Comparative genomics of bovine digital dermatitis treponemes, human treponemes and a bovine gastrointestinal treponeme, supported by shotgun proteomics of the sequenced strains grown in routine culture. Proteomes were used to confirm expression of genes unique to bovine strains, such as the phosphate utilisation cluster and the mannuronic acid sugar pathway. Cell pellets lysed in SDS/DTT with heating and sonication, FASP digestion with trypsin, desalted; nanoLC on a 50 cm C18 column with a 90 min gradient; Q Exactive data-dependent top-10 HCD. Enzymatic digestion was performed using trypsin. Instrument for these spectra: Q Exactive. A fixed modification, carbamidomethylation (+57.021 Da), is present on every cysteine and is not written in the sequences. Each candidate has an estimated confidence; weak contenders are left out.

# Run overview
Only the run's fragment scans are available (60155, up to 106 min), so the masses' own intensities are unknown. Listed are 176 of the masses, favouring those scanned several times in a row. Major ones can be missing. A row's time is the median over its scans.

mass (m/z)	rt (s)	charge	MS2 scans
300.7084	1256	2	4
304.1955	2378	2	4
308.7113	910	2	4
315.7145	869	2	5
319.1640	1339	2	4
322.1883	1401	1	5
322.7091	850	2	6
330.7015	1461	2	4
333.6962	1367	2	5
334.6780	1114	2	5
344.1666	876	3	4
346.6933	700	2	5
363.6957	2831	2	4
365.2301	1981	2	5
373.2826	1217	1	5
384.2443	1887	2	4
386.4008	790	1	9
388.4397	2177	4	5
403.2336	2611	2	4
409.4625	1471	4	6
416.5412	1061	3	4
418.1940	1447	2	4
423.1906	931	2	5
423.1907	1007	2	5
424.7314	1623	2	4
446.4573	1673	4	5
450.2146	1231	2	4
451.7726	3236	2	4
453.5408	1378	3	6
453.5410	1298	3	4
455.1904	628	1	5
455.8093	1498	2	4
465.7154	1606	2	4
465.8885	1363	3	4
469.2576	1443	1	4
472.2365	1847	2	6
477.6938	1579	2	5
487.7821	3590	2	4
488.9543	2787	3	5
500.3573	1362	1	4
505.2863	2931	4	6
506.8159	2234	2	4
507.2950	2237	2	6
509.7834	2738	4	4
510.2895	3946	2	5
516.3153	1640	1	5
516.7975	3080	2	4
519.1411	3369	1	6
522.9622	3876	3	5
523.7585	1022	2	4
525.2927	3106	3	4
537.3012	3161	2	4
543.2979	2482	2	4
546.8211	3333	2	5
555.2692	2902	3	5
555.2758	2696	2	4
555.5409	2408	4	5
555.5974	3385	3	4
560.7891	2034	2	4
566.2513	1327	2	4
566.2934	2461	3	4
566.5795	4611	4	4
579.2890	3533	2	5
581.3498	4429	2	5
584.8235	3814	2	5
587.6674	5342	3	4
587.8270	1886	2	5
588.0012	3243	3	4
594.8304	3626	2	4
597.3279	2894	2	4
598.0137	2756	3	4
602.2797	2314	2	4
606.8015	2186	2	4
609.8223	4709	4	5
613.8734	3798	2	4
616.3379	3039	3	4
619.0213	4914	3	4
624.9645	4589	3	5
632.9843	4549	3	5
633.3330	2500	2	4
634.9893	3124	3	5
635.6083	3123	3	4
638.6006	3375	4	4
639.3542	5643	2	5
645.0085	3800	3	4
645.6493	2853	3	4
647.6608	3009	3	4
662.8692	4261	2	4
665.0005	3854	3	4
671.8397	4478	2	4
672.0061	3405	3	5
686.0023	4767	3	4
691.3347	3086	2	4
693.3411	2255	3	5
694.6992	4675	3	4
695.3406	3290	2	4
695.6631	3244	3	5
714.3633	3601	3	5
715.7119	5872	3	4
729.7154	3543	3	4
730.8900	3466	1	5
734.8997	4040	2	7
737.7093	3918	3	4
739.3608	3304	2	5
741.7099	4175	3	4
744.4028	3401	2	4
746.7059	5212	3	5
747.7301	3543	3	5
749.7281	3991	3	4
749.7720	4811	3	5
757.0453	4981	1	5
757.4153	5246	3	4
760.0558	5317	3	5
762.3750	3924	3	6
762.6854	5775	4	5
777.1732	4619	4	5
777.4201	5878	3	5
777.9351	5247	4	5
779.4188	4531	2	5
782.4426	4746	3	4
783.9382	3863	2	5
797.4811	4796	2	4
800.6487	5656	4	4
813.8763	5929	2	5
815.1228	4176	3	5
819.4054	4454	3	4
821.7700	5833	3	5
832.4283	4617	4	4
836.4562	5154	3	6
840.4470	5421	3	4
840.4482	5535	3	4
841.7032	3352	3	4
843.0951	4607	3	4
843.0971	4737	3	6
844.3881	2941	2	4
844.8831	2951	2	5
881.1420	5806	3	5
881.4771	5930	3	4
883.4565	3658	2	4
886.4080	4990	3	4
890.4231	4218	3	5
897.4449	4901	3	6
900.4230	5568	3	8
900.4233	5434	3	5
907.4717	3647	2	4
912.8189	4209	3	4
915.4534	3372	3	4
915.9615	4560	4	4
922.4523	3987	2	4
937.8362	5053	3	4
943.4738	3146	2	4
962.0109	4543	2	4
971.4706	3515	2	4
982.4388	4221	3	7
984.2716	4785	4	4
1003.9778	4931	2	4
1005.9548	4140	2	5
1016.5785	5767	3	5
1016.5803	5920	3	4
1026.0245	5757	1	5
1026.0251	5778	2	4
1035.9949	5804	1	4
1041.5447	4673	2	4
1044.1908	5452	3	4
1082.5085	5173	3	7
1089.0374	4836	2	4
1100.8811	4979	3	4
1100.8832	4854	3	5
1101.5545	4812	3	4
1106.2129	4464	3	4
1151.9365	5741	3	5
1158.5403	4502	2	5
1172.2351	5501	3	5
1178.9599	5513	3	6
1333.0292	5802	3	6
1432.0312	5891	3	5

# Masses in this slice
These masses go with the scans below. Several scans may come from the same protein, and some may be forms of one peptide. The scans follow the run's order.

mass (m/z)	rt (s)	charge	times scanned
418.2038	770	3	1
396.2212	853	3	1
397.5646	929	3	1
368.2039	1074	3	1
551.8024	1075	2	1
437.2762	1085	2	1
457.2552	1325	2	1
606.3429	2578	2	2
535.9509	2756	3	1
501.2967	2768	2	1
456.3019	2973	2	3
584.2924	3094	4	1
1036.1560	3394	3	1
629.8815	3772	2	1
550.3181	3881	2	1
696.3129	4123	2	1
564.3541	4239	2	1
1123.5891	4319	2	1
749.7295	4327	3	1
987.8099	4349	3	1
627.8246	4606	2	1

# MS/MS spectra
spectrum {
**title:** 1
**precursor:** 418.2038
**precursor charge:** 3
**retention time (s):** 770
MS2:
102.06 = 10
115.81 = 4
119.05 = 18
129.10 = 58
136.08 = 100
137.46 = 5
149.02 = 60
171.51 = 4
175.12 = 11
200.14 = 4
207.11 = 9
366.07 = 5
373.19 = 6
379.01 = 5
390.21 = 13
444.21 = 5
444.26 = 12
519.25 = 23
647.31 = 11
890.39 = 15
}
Annotation:
mz,ion
136.08,immonium Y
519.25,y4
890.39,y8
390.21,y3
175.12,y1
647.31,y6
102.06,immonium E
207.11,a2
373.19,y3-NH3
200.14,AK internal
Best candidate: YAKNEGAENTR (0.95)
Protein: ATP-dependent RNA helicase RhlB (Modular protein) (FUT82_12175, A0A0B7GRH9, Treponema phagedenis)

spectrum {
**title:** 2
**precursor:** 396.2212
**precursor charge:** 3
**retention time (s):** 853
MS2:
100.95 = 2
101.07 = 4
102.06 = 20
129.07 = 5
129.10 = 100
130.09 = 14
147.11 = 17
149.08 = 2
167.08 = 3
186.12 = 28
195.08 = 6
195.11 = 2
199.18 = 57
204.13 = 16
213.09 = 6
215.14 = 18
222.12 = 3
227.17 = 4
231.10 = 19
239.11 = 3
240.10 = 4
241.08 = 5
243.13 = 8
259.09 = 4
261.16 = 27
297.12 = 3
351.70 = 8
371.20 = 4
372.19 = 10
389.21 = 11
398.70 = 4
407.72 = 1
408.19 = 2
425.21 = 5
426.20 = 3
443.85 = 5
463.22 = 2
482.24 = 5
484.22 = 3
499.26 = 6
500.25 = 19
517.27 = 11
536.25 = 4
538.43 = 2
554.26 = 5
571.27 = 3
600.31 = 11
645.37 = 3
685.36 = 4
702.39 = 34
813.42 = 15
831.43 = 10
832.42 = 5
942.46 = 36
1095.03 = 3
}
Annotation:
mz,ion
129.10,y1-H2O
199.18,a2
942.46,y9-H2O
702.39,y7
186.12,y2-H2O
261.16,y3
102.06,immonium E
231.10,EE-CO internal
500.25,y5-NH3
215.14,IE-CO internal
147.11,y1
204.13,y2
813.42,y8-H2O
130.09,y1-NH3
517.27,y5
389.21,y4
372.19,y4-NH3
831.43,y8
243.13,IE internal
351.70,y7++
241.08,EE-H2O internal
371.20,y4-H2O
101.07,immonium Q
227.17,b2
259.09,EE internal
685.36,y7-NH3
645.37,y6
195.11,y4++
Best candidate: IIEEGKQQGGK (0.99)
Protein: ATP-dependent RNA helicase RhlB (Modular protein) (FUT82_12175, A0A0B7GRH9, Treponema phagedenis)

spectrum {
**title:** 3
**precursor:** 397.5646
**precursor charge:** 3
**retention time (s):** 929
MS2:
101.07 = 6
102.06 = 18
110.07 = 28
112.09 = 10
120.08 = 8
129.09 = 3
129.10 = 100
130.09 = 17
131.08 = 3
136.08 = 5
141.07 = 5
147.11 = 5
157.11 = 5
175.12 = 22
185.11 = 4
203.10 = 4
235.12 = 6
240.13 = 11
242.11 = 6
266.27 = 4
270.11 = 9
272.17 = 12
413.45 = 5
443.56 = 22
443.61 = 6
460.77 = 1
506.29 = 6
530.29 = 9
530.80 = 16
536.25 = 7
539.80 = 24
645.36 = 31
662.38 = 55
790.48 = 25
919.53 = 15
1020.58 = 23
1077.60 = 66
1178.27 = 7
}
Annotation:
mz,ion
1077.60,y9
662.38,y5
645.36,y5-NH3
110.07,immonium H
790.48,y6
1020.58,y8
175.12,y1
102.06,immonium E
919.53,y7
272.17,y2
112.09,immonium R-NH3
530.29,y9-H2O++
235.12,PH internal
157.11,y1-H2O
Best candidate: LGTEKPHRPR (0.99)
Protein: ATP-dependent RNA helicase RhlB (Modular protein) (FUT82_12175, A0A0B7GRH9, Treponema phagedenis)

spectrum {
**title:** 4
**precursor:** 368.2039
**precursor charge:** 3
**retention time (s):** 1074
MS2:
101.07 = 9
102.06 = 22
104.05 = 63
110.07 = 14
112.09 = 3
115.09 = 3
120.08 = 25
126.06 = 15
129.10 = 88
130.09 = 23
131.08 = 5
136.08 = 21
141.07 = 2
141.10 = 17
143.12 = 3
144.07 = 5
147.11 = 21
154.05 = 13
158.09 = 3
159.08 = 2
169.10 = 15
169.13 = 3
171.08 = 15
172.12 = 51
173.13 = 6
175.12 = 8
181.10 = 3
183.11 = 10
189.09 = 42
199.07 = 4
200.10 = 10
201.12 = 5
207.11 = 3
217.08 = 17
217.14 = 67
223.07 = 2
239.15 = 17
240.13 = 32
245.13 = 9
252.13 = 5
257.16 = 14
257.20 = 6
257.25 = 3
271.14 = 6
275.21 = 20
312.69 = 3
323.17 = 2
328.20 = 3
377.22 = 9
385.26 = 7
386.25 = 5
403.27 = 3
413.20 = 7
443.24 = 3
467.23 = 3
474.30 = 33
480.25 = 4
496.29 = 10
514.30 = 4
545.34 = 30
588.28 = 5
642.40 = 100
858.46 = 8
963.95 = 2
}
Annotation:
mz,ion
642.40,y6
129.10,y1-H2O
217.14,a2
104.05,immonium M
189.09,SE-CO internal
474.30,y4
240.13,PAA internal
545.34,y5
130.09,y1-NH3
102.06,immonium E
147.11,y1
275.21,y2
217.08,SE internal
141.10,PA-CO internal
169.10,PA internal
257.16,QK internal
496.29,PAAQK internal
200.10,AQ internal
183.11,LS-H2O internal
245.13,b2
377.22,y7-H2O++
101.07,immonium Q
858.46,y8
385.26,y3-H2O
257.20,y2-H2O
173.13,LS-CO internal
271.14,AAQ internal
386.25,y3-NH3
201.12,LS internal
199.07,SE-H2O internal
328.20,AQK internal
403.27,y3
Best candidate: MLSEPAAQKK (0.99)
Protein: ATP-dependent RNA helicase RhlB (Modular protein) (FUT82_12175, A0A0B7GRH9, Treponema phagedenis)

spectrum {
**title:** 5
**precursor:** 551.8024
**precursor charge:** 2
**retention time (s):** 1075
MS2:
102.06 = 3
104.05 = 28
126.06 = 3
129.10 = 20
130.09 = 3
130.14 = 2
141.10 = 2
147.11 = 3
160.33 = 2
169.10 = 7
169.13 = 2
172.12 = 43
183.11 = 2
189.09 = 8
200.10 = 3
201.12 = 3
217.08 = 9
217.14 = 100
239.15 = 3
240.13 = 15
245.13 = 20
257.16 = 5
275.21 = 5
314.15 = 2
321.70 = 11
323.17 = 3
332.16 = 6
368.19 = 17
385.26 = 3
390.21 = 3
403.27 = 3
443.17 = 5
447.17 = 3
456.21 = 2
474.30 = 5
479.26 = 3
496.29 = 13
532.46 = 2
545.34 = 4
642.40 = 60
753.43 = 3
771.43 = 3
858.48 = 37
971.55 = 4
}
Same neutral mass as scan 4, in a different charge state and at about the same time. Recurring here: scan 4's b2, y1, y2, y3, y4, y5, y6 and y8.
Annotation:
mz,ion
217.14,a2
642.40,y6
858.48,y8
104.05,immonium M
245.13,b2
129.10,y1-H2O
368.19,PAAQ internal
240.13,PAA internal
496.29,PAAQK internal
321.70,y6++
217.08,SE internal
189.09,SE-CO internal
169.10,PA internal
332.16,b3
257.16,QK internal
275.21,y2
474.30,y4
971.55,y9
545.34,y5
147.11,y1
385.26,y3-H2O
201.12,LS internal
403.27,y3
771.43,y7
200.10,AQ internal
753.43,y7-H2O
102.06,immonium E
130.09,y1-NH3
314.15,b3-H2O
183.11,LS-H2O internal
141.10,PA-CO internal
Best candidate: MLSEPAAQKK (0.99)
Protein: ATP-dependent RNA helicase RhlB (Modular protein) (FUT82_12175, A0A0B7GRH9, Treponema phagedenis)

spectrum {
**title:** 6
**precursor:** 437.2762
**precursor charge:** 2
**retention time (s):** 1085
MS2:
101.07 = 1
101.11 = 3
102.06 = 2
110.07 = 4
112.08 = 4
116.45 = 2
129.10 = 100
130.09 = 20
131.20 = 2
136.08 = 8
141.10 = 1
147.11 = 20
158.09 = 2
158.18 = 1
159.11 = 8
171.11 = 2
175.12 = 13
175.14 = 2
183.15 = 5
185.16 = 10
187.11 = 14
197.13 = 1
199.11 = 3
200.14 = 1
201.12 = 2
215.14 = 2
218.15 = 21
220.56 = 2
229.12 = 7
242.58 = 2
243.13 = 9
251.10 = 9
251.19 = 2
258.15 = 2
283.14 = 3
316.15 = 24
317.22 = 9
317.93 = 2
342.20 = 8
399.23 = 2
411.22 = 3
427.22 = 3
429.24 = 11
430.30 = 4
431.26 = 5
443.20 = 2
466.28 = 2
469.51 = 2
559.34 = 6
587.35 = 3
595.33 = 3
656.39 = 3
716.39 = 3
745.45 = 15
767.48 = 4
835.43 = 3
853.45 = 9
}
Annotation:
mz,ion
129.10,y1-H2O
316.15,SVE internal
218.15,y2
147.11,y1
130.09,y1-NH3
745.45,y7
429.24,SVEI internal
317.22,y3
342.20,VEI internal
559.34,y5
430.30,y4
427.22,b4-NH3
101.11,a1
199.11,b2-NH3
656.39,b6
201.12,y2-NH3
102.06,immonium E
200.14,y2-H2O
Best candidate: KSVEIVAK (0.99)
Protein: ATP-dependent RNA helicase RhlB (Modular protein) (FUT82_12175, A0A0B7GRH9, Treponema phagedenis)

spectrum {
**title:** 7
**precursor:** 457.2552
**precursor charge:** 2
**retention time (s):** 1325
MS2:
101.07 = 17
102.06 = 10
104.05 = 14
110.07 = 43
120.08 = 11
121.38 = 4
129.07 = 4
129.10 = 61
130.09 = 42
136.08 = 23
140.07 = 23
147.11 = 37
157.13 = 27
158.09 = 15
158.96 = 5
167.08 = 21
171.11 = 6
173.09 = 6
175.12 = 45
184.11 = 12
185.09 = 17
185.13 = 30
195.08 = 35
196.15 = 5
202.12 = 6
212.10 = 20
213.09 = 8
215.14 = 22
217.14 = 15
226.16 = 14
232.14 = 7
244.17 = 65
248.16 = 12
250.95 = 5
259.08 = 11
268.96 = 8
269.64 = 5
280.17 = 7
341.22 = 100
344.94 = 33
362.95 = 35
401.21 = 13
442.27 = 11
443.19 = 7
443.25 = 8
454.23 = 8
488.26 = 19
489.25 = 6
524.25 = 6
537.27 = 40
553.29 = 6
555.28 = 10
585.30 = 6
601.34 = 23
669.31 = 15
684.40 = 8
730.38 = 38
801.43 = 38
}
Annotation:
mz,ion
341.22,y3
244.17,y2
129.10,y1-H2O
130.09,y1-NH3
147.11,y1
212.10,b2-H2O
101.07,a1
226.16,y2-H2O
442.27,y4
102.06,immonium E
555.28,b5-H2O
213.09,b2-NH3
454.23,b4-H2O
684.40,y6
202.12,a2
Best candidate: QTLETPPK (0.95)
Protein: ATP-dependent RNA helicase RhlB (Modular protein) (FUT82_12175, A0A0B7GRH9, Treponema phagedenis)

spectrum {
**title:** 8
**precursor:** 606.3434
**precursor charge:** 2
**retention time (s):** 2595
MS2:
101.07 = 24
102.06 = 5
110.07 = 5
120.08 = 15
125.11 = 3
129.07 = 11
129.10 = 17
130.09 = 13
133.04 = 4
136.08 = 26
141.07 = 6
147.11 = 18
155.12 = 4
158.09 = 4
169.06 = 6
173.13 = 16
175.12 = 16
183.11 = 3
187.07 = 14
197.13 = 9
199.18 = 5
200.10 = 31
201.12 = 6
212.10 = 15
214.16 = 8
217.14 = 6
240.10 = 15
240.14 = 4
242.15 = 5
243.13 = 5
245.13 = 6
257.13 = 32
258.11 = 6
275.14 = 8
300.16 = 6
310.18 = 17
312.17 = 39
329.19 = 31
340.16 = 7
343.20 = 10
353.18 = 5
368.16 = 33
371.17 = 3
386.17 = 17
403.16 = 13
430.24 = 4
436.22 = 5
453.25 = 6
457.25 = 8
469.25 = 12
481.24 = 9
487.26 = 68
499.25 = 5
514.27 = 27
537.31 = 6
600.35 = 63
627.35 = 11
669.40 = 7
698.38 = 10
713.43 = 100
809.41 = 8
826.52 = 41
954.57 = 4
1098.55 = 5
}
Annotation:
mz,ion
713.43,y7
487.26,y5
600.35,y6
826.52,y8
312.17,y3-NH3
368.16,b4-H2O
257.13,GAQ internal
200.10,AQ internal
329.19,y3
101.07,immonium Q
386.17,b4
175.12,y1
240.10,b3-H2O
187.07,b2
469.25,y5-H2O
129.07,GA internal
481.24,b5-H2O
214.16,QI-CO internal
169.06,b2-H2O
258.11,b3
102.06,a1
242.15,QI internal
499.25,b5
430.24,y4
158.09,y1-NH3
954.57,y9
Best candidate: EGAQILIGTPGR (0.99)
Protein: ATP-dependent RNA helicase RhlB (Modular protein) (FUT82_12175, A0A0B7GRH9, Treponema phagedenis)
Likely also present: LSGGAQAIGFYK (2+), giving y1 147.11, b2 201.12, y2 310.18, y3 457.25, b6 514.27, y5 627.35, b8 698.38

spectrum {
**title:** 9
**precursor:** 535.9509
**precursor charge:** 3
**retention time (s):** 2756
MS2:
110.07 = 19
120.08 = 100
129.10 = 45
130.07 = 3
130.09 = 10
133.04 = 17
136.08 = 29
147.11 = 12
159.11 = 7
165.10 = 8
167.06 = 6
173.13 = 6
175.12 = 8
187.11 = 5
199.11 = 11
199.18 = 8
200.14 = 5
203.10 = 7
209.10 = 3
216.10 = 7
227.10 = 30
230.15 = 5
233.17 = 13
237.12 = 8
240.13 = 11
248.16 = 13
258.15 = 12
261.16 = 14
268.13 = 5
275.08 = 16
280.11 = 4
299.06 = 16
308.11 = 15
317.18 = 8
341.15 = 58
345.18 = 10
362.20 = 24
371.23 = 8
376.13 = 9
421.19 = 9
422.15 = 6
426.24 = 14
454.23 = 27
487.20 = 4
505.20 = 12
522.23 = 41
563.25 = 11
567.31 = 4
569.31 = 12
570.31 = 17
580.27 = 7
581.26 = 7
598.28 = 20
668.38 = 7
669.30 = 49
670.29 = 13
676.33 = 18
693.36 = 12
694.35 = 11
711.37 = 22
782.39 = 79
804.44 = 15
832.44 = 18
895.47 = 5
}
Annotation:
mz,ion
120.08,immonium F
782.39,y6
341.15,PEN internal
669.30,y5
129.10,y1-H2O
522.23,y4
227.10,PE internal
454.23,PENL internal
362.20,y3
711.37,b6
598.28,b5
133.04,immonium C(cam)
275.08,CN internal
308.11,FC internal
261.16,IF internal
248.16,y2
233.17,IF-CO internal
147.11,y1
505.20,y4-NH3
258.15,b2
693.36,b6-H2O
240.13,b2-H2O
199.11,PE-CO internal
694.35,b6-NH3
345.18,y3-NH3
130.09,y1-NH3
376.13,CNT internal
421.19,IFC internal
581.26,b5-NH3
216.10,NT internal
580.27,b5-H2O
422.15,FCN internal
895.47,y7
230.15,a2
567.31,PENLI internal
280.11,FC-CO internal
Best candidate: EKPENLIIFCNTK (0.99)
Protein: ATP-dependent RNA helicase RhlB (Modular protein) (FUT82_12175, A0A0B7GRH9, Treponema phagedenis)

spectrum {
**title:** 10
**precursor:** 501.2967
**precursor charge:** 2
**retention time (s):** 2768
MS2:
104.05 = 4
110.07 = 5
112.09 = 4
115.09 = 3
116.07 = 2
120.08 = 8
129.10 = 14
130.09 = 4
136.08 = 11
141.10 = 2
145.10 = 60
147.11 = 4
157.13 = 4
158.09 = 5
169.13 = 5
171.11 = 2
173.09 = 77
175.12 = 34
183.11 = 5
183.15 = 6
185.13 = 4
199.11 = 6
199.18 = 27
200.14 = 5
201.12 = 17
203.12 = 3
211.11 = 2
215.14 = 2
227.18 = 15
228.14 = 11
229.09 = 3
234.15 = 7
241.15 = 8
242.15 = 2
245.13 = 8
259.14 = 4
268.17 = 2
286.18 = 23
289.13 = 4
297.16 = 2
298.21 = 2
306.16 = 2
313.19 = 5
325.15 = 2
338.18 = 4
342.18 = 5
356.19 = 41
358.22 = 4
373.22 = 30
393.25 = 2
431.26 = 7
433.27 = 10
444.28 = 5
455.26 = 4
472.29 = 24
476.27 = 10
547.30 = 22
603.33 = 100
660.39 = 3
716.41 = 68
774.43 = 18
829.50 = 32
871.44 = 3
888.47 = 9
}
Annotation:
mz,ion
603.33,y5
173.09,b2
716.41,y6
145.10,a2
356.19,y3-NH3
175.12,y1
829.50,y7
373.22,y3
199.18,LI-CO internal
472.29,y4
286.18,b3
227.18,LI internal
228.14,y4-NH3++
245.13,IM internal
199.11,PT internal
158.09,y1-NH3
259.14,y2-NH3
104.05,immonium M
358.22,LIM internal
185.13,AL internal
455.26,y4-NH3
157.13,AL-CO internal
112.09,immonium R-NH3
171.11,PT-CO internal
268.17,b3-H2O
298.21,ALI internal
Best candidate: TALIMVPTR (0.99)
Protein: ATP-dependent RNA helicase RhlB (Modular protein) (FUT82_12175, A0A0B7GRH9, Treponema phagedenis)
Likely also present: INNLAGLMR (2+), giving y2 306.16, b3 342.18, y4 476.27, y5 547.30, y6 660.39, y7 774.43, y8 888.47

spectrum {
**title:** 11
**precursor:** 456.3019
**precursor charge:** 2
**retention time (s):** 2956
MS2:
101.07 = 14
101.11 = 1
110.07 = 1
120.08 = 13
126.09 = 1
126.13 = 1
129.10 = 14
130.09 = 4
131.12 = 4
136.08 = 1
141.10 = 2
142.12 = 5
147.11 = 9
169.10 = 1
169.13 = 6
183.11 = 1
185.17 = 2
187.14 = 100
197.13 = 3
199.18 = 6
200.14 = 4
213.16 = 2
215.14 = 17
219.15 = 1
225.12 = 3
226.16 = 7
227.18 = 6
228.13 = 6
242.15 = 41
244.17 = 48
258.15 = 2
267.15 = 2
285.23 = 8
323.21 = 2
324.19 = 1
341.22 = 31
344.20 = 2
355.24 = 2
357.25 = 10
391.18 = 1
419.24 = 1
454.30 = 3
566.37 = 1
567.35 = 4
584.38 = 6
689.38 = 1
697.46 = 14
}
Annotation:
mz,ion
187.14,a2
244.17,y2
242.15,LQ internal
341.22,LQV internal
215.14,b2
697.46,y6
129.10,y1-H2O
357.25,y3
147.11,y1
226.16,y2-H2O
199.18,LL-CO internal
228.13,QV internal
227.18,LL internal
584.38,y5
130.09,y1-NH3
567.35,y5-NH3
200.14,QV-CO internal
197.13,b2-H2O
454.30,LLQV internal
355.24,LLQ internal
213.16,VL internal
185.17,VL-CO internal
101.11,immonium K
Best candidate: TLLQVLPK (0.99)
Protein: ATP-dependent RNA helicase RhlB (Modular protein) (FUT82_12175, A0A0B7GRH9, Treponema phagedenis)

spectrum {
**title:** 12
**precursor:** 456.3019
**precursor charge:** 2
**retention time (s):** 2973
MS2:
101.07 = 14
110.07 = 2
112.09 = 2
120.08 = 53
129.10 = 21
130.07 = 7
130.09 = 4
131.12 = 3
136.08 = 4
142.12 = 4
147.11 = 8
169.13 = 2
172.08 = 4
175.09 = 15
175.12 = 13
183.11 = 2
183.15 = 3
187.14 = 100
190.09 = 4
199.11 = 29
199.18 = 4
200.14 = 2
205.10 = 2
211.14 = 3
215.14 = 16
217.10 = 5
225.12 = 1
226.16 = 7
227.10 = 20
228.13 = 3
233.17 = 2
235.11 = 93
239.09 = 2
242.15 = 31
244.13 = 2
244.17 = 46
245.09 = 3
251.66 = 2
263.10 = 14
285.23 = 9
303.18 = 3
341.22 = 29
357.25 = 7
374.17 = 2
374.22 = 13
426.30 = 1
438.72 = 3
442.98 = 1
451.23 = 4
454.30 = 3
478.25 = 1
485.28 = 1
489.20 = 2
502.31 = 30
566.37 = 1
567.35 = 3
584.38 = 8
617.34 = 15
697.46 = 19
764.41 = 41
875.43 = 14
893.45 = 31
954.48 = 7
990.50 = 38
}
The same precursor as scan 11 and at about the same time. The peaks in common include that scan's b2, y1, y2, y3, y5 and y6.
Annotation:
mz,ion
187.14,a2
244.17,y2
341.22,LQV internal
129.10,y1-H2O
697.46,y6
215.14,b2
101.07,immonium Q
147.11,y1
584.38,y5
226.16,y2-H2O
357.25,y3
130.09,y1-NH3
567.35,y5-NH3
454.30,LLQV internal
Best candidate: TLLQVLPK (0.99)
Protein: ATP-dependent RNA helicase RhlB (Modular protein) (FUT82_12175, A0A0B7GRH9, Treponema phagedenis)
Likely also present: DFLPEFDKAQR (3+), giving y1 175.12, b2 263.10, y2 303.18, y3 374.22, y4 502.31, y5 617.34, y6 764.41, y7 893.45, y8 990.50

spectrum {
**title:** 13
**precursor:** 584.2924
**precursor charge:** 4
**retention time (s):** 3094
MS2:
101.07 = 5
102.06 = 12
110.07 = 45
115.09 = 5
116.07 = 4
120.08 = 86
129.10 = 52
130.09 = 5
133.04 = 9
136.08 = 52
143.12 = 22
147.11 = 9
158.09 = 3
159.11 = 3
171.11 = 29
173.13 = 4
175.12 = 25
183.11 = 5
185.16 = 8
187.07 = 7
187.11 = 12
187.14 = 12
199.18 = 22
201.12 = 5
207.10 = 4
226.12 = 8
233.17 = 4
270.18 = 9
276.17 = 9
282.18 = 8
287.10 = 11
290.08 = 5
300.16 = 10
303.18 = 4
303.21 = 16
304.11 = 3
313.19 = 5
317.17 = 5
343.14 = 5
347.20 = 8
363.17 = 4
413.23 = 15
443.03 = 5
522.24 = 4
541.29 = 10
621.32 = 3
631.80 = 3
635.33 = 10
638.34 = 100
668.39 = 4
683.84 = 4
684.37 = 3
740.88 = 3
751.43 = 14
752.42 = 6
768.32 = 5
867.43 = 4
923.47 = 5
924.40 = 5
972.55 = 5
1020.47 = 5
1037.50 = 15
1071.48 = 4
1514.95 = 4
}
Annotation:
mz,ion
638.34,y5
120.08,immonium F
110.07,immonium H
171.11,b2
175.12,y1
143.12,a2
1037.50,b9
413.23,y3
751.43,y6
102.06,immonium E
287.10,NGD internal
541.29,y4
635.33,b6
276.17,y2
270.18,b3
133.04,immonium C(cam)
226.12,PQ internal
923.47,y8
101.07,immonium Q
1020.47,b9-NH3
290.08,CE internal
621.32,y5-NH3
158.09,y1-NH3
Best candidate: LGVNNHICEFLNGDLPQHTR (0.99)
Protein: ATP-dependent RNA helicase RhlB (Modular protein) (FUT82_12175, A0A0B7GRH9, Treponema phagedenis)

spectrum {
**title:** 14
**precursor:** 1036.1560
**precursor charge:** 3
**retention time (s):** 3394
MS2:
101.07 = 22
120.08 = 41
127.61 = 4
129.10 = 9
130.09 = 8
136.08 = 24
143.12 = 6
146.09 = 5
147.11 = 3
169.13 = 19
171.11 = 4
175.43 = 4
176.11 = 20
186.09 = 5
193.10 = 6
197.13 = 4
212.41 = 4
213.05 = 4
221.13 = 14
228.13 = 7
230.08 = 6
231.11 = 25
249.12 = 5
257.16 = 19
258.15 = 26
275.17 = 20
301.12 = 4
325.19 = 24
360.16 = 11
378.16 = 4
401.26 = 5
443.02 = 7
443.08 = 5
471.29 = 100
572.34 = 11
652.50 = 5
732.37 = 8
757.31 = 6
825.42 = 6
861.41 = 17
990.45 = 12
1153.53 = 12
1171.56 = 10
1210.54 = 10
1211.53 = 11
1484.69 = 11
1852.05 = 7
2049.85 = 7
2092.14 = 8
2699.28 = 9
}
Annotation:
mz,ion
471.29,y4
120.08,immonium F
258.15,y2-NH3
231.11,b2-H2O
136.08,immonium Y
325.19,PVQ internal
101.07,immonium Q
275.17,y2
169.13,PV-CO internal
257.16,y2-H2O
861.41,y7
221.13,a2
990.45,y8
1153.53,y9
360.16,b3-H2O
572.34,y5
1210.54,y10
129.10,y1-H2O
130.09,y1-NH3
732.37,y6
228.13,LN internal
230.08,ND internal
143.12,GI-CO internal
186.09,QG internal
249.12,b2
301.12,NDA internal
197.13,PV internal
378.16,b3
171.11,GI internal
147.11,y1
Best candidate: FTELNLDHSLQQGINDAGYEECTPVQK (0.90)
Protein: ATP-dependent RNA helicase RhlB (Modular protein) (FUT82_12175, A0A0B7GRH9, Treponema phagedenis)

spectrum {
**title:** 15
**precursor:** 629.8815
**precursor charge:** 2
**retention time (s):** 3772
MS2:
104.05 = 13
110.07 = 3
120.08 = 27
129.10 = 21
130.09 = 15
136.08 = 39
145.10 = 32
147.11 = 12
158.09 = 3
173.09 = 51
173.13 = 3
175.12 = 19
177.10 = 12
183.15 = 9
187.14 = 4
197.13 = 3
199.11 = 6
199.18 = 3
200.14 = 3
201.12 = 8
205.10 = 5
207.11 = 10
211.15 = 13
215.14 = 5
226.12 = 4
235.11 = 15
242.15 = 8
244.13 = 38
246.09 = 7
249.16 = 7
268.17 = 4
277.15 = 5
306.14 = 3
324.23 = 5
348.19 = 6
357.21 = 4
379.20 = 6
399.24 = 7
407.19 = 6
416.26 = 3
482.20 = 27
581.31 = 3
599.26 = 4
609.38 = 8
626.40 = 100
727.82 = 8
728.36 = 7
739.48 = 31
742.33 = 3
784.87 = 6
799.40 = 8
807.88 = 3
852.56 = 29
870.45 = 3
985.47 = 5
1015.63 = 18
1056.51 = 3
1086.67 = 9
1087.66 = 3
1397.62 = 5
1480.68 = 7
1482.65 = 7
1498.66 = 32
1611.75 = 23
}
Annotation:
mz,ion
626.40,y5
173.09,b2
136.08,immonium Y
244.13,b3
145.10,a2
739.48,y6
852.56,y7
175.12,y1
1015.63,y8
235.11,AY internal
211.15,IP internal
207.11,AY-CO internal
1086.67,y9
183.15,IP-CO internal
609.38,y5-NH3
242.15,LQ internal
399.24,y3-NH3
249.16,YL-CO internal
407.19,b4
379.20,a4
348.19,AYL internal
277.15,YL internal
324.23,LIP internal
226.12,b3-H2O
158.09,y1-NH3
306.14,AAY internal
416.26,y3
Best candidate: TAAYLIPILQR (0.99)
Protein: ATP-dependent RNA helicase RhlB (Modular protein) (FUT82_12175, A0A0B7GRH9, Treponema phagedenis)
Likely also present: GFADAAFATFSR (2+), giving b2 205.10, y5 581.31, y8 870.45, y9 985.47, y10 1056.51

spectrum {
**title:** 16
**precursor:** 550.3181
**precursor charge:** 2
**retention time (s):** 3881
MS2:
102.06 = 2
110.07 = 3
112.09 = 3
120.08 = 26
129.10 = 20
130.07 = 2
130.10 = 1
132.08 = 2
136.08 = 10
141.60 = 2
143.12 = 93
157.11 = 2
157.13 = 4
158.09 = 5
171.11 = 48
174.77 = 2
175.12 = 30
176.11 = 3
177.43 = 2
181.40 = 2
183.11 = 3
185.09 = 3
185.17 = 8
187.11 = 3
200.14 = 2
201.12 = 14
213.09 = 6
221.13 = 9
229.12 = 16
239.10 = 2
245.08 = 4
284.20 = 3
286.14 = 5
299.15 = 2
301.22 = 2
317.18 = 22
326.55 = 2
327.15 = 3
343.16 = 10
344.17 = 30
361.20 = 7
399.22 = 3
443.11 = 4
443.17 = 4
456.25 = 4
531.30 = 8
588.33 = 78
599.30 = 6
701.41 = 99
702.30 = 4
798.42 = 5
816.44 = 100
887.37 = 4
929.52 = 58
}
Annotation:
mz,ion
816.44,y7
701.41,y6
143.12,a2
588.33,y5
929.52,y8
171.11,b2
344.17,y2-NH3
175.12,y1
229.12,ID internal
201.12,ID-CO internal
343.16,DLGG internal
531.30,y4
361.20,y2
158.09,y1-NH3
798.42,y7-H2O
286.14,DLG internal
112.09,immonium R-NH3
399.22,b4
284.20,b3
157.11,y1-H2O
Best candidate: AVIDLGGIWR (0.99)
Protein: Beta-glucuronidase (uidA, A0AAE6IRN6, Treponema phagedenis)

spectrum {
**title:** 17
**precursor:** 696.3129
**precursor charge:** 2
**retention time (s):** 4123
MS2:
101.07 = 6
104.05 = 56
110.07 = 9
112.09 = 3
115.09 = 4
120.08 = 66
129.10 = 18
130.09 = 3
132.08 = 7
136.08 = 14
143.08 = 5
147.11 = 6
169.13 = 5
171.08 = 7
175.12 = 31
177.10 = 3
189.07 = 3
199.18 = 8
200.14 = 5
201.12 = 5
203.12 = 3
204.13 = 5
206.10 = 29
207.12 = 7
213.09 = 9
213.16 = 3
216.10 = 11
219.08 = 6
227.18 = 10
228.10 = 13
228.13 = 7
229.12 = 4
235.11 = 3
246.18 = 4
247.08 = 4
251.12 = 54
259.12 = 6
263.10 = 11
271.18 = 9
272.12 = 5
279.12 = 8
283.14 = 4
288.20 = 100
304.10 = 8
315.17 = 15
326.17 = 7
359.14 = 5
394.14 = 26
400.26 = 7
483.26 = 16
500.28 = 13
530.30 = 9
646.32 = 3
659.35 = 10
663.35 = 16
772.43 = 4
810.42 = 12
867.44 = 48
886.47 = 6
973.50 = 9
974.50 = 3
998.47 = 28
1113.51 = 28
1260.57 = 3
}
Annotation:
mz,ion
288.20,y2
120.08,immonium F
104.05,immonium M
251.12,a2
867.44,y7
175.12,y1
1113.51,y9
998.47,y8
394.14,b3
483.26,y4-NH3
663.35,y5
136.08,immonium Y
500.28,y4
810.42,y6
263.10,FD internal
271.18,y2-NH3
213.09,PD internal
304.10,DMG internal
279.12,b2
326.17,PDL internal
219.08,DM-CO internal
201.12,DL-CO internal
229.12,DL internal
247.08,DM internal
235.11,FD-CO internal
1260.57,y10
112.09,immonium R-NH3
189.07,MG internal
646.32,y5-NH3
Best candidate: MFDMGFYPDLR (0.99)
Protein: ATP-dependent RNA helicase RhlB (Modular protein) (FUT82_12175, A0A0B7GRH9, Treponema phagedenis)

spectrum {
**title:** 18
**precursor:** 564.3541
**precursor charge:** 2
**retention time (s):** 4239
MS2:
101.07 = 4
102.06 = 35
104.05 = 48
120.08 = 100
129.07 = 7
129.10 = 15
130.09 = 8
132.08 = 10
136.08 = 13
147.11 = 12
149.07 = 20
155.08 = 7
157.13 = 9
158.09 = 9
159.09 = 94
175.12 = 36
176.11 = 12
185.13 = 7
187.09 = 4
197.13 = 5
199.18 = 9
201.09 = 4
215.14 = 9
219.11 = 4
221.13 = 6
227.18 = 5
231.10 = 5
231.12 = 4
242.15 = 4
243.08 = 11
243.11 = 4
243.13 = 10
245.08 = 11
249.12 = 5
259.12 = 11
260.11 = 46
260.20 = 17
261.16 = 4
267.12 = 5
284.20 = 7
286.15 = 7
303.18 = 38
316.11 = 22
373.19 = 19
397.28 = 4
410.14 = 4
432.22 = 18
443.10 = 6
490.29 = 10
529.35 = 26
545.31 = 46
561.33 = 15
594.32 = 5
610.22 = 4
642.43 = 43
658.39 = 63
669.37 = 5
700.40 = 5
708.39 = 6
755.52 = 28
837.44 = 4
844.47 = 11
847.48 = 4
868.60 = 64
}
Annotation:
mz,ion
868.60,y8
104.05,immonium M
260.11,b2
642.43,y6
175.12,y1
755.52,y7
529.35,y5
373.19,b3
243.08,b2-NH3
158.09,y1-NH3
284.20,LLG internal
397.28,LLLG internal
101.07,immonium Q
Best candidate: MQLLLGILAR (0.99)
Protein: ATP-dependent RNA helicase RhlB (Modular protein) (FUT82_12175, A0A0B7GRH9, Treponema phagedenis)

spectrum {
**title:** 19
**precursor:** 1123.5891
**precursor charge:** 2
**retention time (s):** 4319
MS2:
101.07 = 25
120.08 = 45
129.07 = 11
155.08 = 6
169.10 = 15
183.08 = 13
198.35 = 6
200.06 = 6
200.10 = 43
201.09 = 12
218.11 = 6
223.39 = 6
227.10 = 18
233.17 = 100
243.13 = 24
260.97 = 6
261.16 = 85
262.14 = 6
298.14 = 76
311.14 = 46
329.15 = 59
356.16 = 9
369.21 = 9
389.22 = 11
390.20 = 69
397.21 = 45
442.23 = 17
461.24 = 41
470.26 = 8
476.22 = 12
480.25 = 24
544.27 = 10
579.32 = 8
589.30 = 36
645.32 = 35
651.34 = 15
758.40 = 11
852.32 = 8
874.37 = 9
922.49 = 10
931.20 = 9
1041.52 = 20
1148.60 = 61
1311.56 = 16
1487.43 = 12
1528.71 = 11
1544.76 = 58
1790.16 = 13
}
Annotation:
mz,ion
233.17,a2
261.16,b2
298.14,PAE internal
390.20,b3
1148.60,y10
329.15,EAQ internal
1544.76,y14
311.14,EAQ-H2O internal
397.21,PAEV internal
120.08,immonium F
200.10,AQ internal
461.24,b4
589.30,b5
645.32,PEASLF internal
101.07,immonium Q
243.13,IE internal
1041.52,y19-NH3++
227.10,PE internal
442.23,IEAQ internal
169.10,PA internal
651.34,y5
183.08,EA-H2O internal
201.09,EA internal
922.49,y8
262.14,y2
Best candidate: FIEAQIPAEVPEASLFIEDK (0.90)
Protein: ATP-dependent RNA helicase RhlB (Modular protein) (FUT82_12175, A0A0B7GRH9, Treponema phagedenis)

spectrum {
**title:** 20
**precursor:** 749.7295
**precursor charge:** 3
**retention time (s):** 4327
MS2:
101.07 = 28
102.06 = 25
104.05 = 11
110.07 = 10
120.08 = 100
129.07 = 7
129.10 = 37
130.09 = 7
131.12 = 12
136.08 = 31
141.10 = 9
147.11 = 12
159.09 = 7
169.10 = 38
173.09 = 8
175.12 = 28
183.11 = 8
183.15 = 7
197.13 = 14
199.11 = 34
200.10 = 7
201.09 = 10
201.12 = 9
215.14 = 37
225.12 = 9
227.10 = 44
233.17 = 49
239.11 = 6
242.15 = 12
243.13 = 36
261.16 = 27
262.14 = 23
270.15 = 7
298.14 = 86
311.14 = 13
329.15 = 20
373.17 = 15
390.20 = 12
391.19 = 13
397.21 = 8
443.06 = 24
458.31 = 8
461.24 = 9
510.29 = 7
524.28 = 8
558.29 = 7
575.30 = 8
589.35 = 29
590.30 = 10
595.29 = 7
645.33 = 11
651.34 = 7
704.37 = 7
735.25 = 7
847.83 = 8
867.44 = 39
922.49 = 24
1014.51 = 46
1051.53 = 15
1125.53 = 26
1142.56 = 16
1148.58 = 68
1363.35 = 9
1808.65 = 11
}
Annotation:
mz,ion
120.08,immonium F
298.14,PAE internal
1148.58,y10
233.17,a2
129.10,y1-H2O
101.07,immonium Q
261.16,b2
102.06,immonium E
922.49,y8
262.14,y2
329.15,EAQ internal
373.17,y3-H2O
1051.53,y9
311.14,EAQ-H2O internal
391.19,y3
147.11,y1
390.20,b3
645.33,PEASLF internal
461.24,b4
397.21,PAEV internal
651.34,y5
130.09,y1-NH3
Best candidate: FIEAQIPAEVPEASLFIEDK as its M+1 isotope (0.99)
Protein: ATP-dependent RNA helicase RhlB (Modular protein) (FUT82_12175, A0A0B7GRH9, Treponema phagedenis)

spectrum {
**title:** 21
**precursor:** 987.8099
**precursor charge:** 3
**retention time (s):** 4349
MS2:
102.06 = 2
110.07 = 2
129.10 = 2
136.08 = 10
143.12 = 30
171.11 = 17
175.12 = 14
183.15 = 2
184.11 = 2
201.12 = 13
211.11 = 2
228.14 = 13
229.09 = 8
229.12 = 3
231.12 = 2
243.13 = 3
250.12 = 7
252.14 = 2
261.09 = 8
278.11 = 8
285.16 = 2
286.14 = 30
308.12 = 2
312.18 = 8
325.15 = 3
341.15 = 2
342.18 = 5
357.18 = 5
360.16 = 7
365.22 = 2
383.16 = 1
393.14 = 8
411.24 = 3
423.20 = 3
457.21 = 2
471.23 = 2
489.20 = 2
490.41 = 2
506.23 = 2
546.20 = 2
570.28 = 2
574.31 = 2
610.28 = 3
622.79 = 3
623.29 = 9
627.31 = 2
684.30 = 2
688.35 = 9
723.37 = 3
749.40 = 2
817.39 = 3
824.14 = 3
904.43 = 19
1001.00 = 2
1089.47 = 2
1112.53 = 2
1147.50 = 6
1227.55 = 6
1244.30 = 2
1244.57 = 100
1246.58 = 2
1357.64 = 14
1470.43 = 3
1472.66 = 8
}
Annotation:
mz,ion
1244.57,y10
143.12,a2
286.14,b3
904.43,y7
171.11,b2
175.12,y1
1357.64,y11
201.12,ID-CO internal
228.14,IN internal
136.08,immonium Y
688.35,y5
312.18,y2
278.11,NY internal
1472.66,y12
261.09,EM internal
393.14,NYD internal
229.09,NN internal
250.12,NY-CO internal
360.16,EMV internal
1147.50,y9
1227.55,y10-NH3
342.18,INN internal
357.18,NLE internal
622.79,y10++
610.28,b6-NH3
411.24,y3
723.37,b7-NH3
817.39,y6
229.12,ID internal
243.13,LE internal
231.12,MV internal
574.31,y4
627.31,b6
110.07,immonium H
102.06,immonium E
506.23,INYD internal
457.21,DINN internal
341.15,PNE internal
Best candidate: GIDINNLEMVINYDLPNESENYVHR (0.99)
Protein: ATP-dependent RNA helicase RhlB (Modular protein) (FUT82_12175, A0A0B7GRH9, Treponema phagedenis)

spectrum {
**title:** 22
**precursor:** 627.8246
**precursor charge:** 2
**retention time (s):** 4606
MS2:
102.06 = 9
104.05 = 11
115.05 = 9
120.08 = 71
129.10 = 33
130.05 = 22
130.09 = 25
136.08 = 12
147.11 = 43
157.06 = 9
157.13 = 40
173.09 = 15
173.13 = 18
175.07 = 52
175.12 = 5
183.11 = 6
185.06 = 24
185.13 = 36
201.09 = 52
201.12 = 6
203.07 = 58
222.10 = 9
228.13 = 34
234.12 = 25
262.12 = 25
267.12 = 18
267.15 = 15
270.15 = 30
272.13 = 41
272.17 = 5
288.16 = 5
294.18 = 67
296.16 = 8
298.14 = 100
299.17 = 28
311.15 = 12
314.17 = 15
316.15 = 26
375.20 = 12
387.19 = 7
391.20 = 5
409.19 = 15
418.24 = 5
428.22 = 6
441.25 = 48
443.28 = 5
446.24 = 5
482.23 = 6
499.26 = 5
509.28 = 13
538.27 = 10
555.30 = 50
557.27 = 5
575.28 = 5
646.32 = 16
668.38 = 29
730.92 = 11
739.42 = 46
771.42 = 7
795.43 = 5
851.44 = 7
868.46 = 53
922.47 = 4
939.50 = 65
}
Annotation:
mz,ion
298.14,b3-H2O
120.08,immonium F
294.18,y2
939.50,y8
203.07,b2
868.46,y7
201.09,AE internal
175.07,a2
555.30,y4
441.25,y3
739.42,y6
147.11,y1
272.13,AEA internal
157.13,LA-CO internal
185.13,LA internal
228.13,LN internal
129.10,y1-H2O
668.38,y5
299.17,ALN internal
316.15,b3
234.12,NF-CO internal
130.09,y1-NH3
262.12,NF internal
185.06,b2-H2O
173.13,SL-CO internal
173.09,AE-CO internal
409.19,NFF internal
314.17,LAE internal
375.20,LNF internal
538.27,y4-NH3
102.06,immonium E
296.16,LAE-H2O internal
387.19,b4
201.12,SL internal
428.22,EALN internal
183.11,SL-H2O internal
446.24,ALNF internal
288.16,a3
922.47,y8-NH3
Best candidate: DSLAEALNFFK (0.99)
Protein: Anti-sigma factor antagonist (FUT82_16485, A0A0B7GXP1, Treponema phagedenis)

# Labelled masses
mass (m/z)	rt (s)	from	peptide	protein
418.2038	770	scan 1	YAKNEGAENTR	ATP-dependent RNA helicase RhlB (Modular protein) (A0A0B7GRH9)
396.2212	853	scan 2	IIEEGKQQGGK	ATP-dependent RNA helicase RhlB (Modular protein) (A0A0B7GRH9)
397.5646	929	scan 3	LGTEKPHRPR	ATP-dependent RNA helicase RhlB (Modular protein) (A0A0B7GRH9)
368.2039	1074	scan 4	MLSEPAAQKK	ATP-dependent RNA helicase RhlB (Modular protein) (A0A0B7GRH9)
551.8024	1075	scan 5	MLSEPAAQKK	ATP-dependent RNA helicase RhlB (Modular protein) (A0A0B7GRH9)
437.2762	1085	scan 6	KSVEIVAK	ATP-dependent RNA helicase RhlB (Modular protein) (A0A0B7GRH9)
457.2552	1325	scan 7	QTLETPPK	ATP-dependent RNA helicase RhlB (Modular protein) (A0A0B7GRH9)
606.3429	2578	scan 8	EGAQILIGTPGR	ATP-dependent RNA helicase RhlB (Modular protein) (A0A0B7GRH9)
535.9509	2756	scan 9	EKPENLIIFCNTK	ATP-dependent RNA helicase RhlB (Modular protein) (A0A0B7GRH9)
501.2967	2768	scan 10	TALIMVPTR	ATP-dependent RNA helicase RhlB (Modular protein) (A0A0B7GRH9)
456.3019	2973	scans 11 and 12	TLLQVLPK	ATP-dependent RNA helicase RhlB (Modular protein) (A0A0B7GRH9)
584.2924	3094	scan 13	LGVNNHICEFLNGDLPQHTR	ATP-dependent RNA helicase RhlB (Modular protein) (A0A0B7GRH9)
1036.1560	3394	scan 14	FTELNLDHSLQQGINDAGYEECTPVQK	ATP-dependent RNA helicase RhlB (Modular protein) (A0A0B7GRH9)
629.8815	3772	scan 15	TAAYLIPILQR	ATP-dependent RNA helicase RhlB (Modular protein) (A0A0B7GRH9)
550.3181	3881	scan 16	AVIDLGGIWR	uidA
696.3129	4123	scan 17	MFDMGFYPDLR	ATP-dependent RNA helicase RhlB (Modular protein) (A0A0B7GRH9)
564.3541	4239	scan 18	MQLLLGILAR	ATP-dependent RNA helicase RhlB (Modular protein) (A0A0B7GRH9)
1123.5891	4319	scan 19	FIEAQIPAEVPEASLFIEDK	ATP-dependent RNA helicase RhlB (Modular protein) (A0A0B7GRH9)
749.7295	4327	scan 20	FIEAQIPAEVPEASLFIEDK as its M+1 isotope	ATP-dependent RNA helicase RhlB (Modular protein) (A0A0B7GRH9)
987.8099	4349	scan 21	GIDINNLEMVINYDLPNESENYVHR	ATP-dependent RNA helicase RhlB (Modular protein) (A0A0B7GRH9)
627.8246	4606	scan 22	DSLAEALNFFK	Anti-sigma factor antagonist (A0A0B7GXP1)

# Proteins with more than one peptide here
- Scans 1, 2, 3, 4, 5, 6, 7, 8, 9, 10, 11, 12, 13, 14, 15, 17, 18, 19, 20 and 21: 17 peptides of ATP-dependent RNA helicase RhlB (Modular protein) (FUT82_12175, A0A0B7GRH9, Treponema phagedenis). These scans cover residues 3-29, 52-81, 120-131, 157-175, 231-261, 263-282, 306-330, 361-380, 388-397, 457-467, 485-492 and 518-528 of its 539 residues.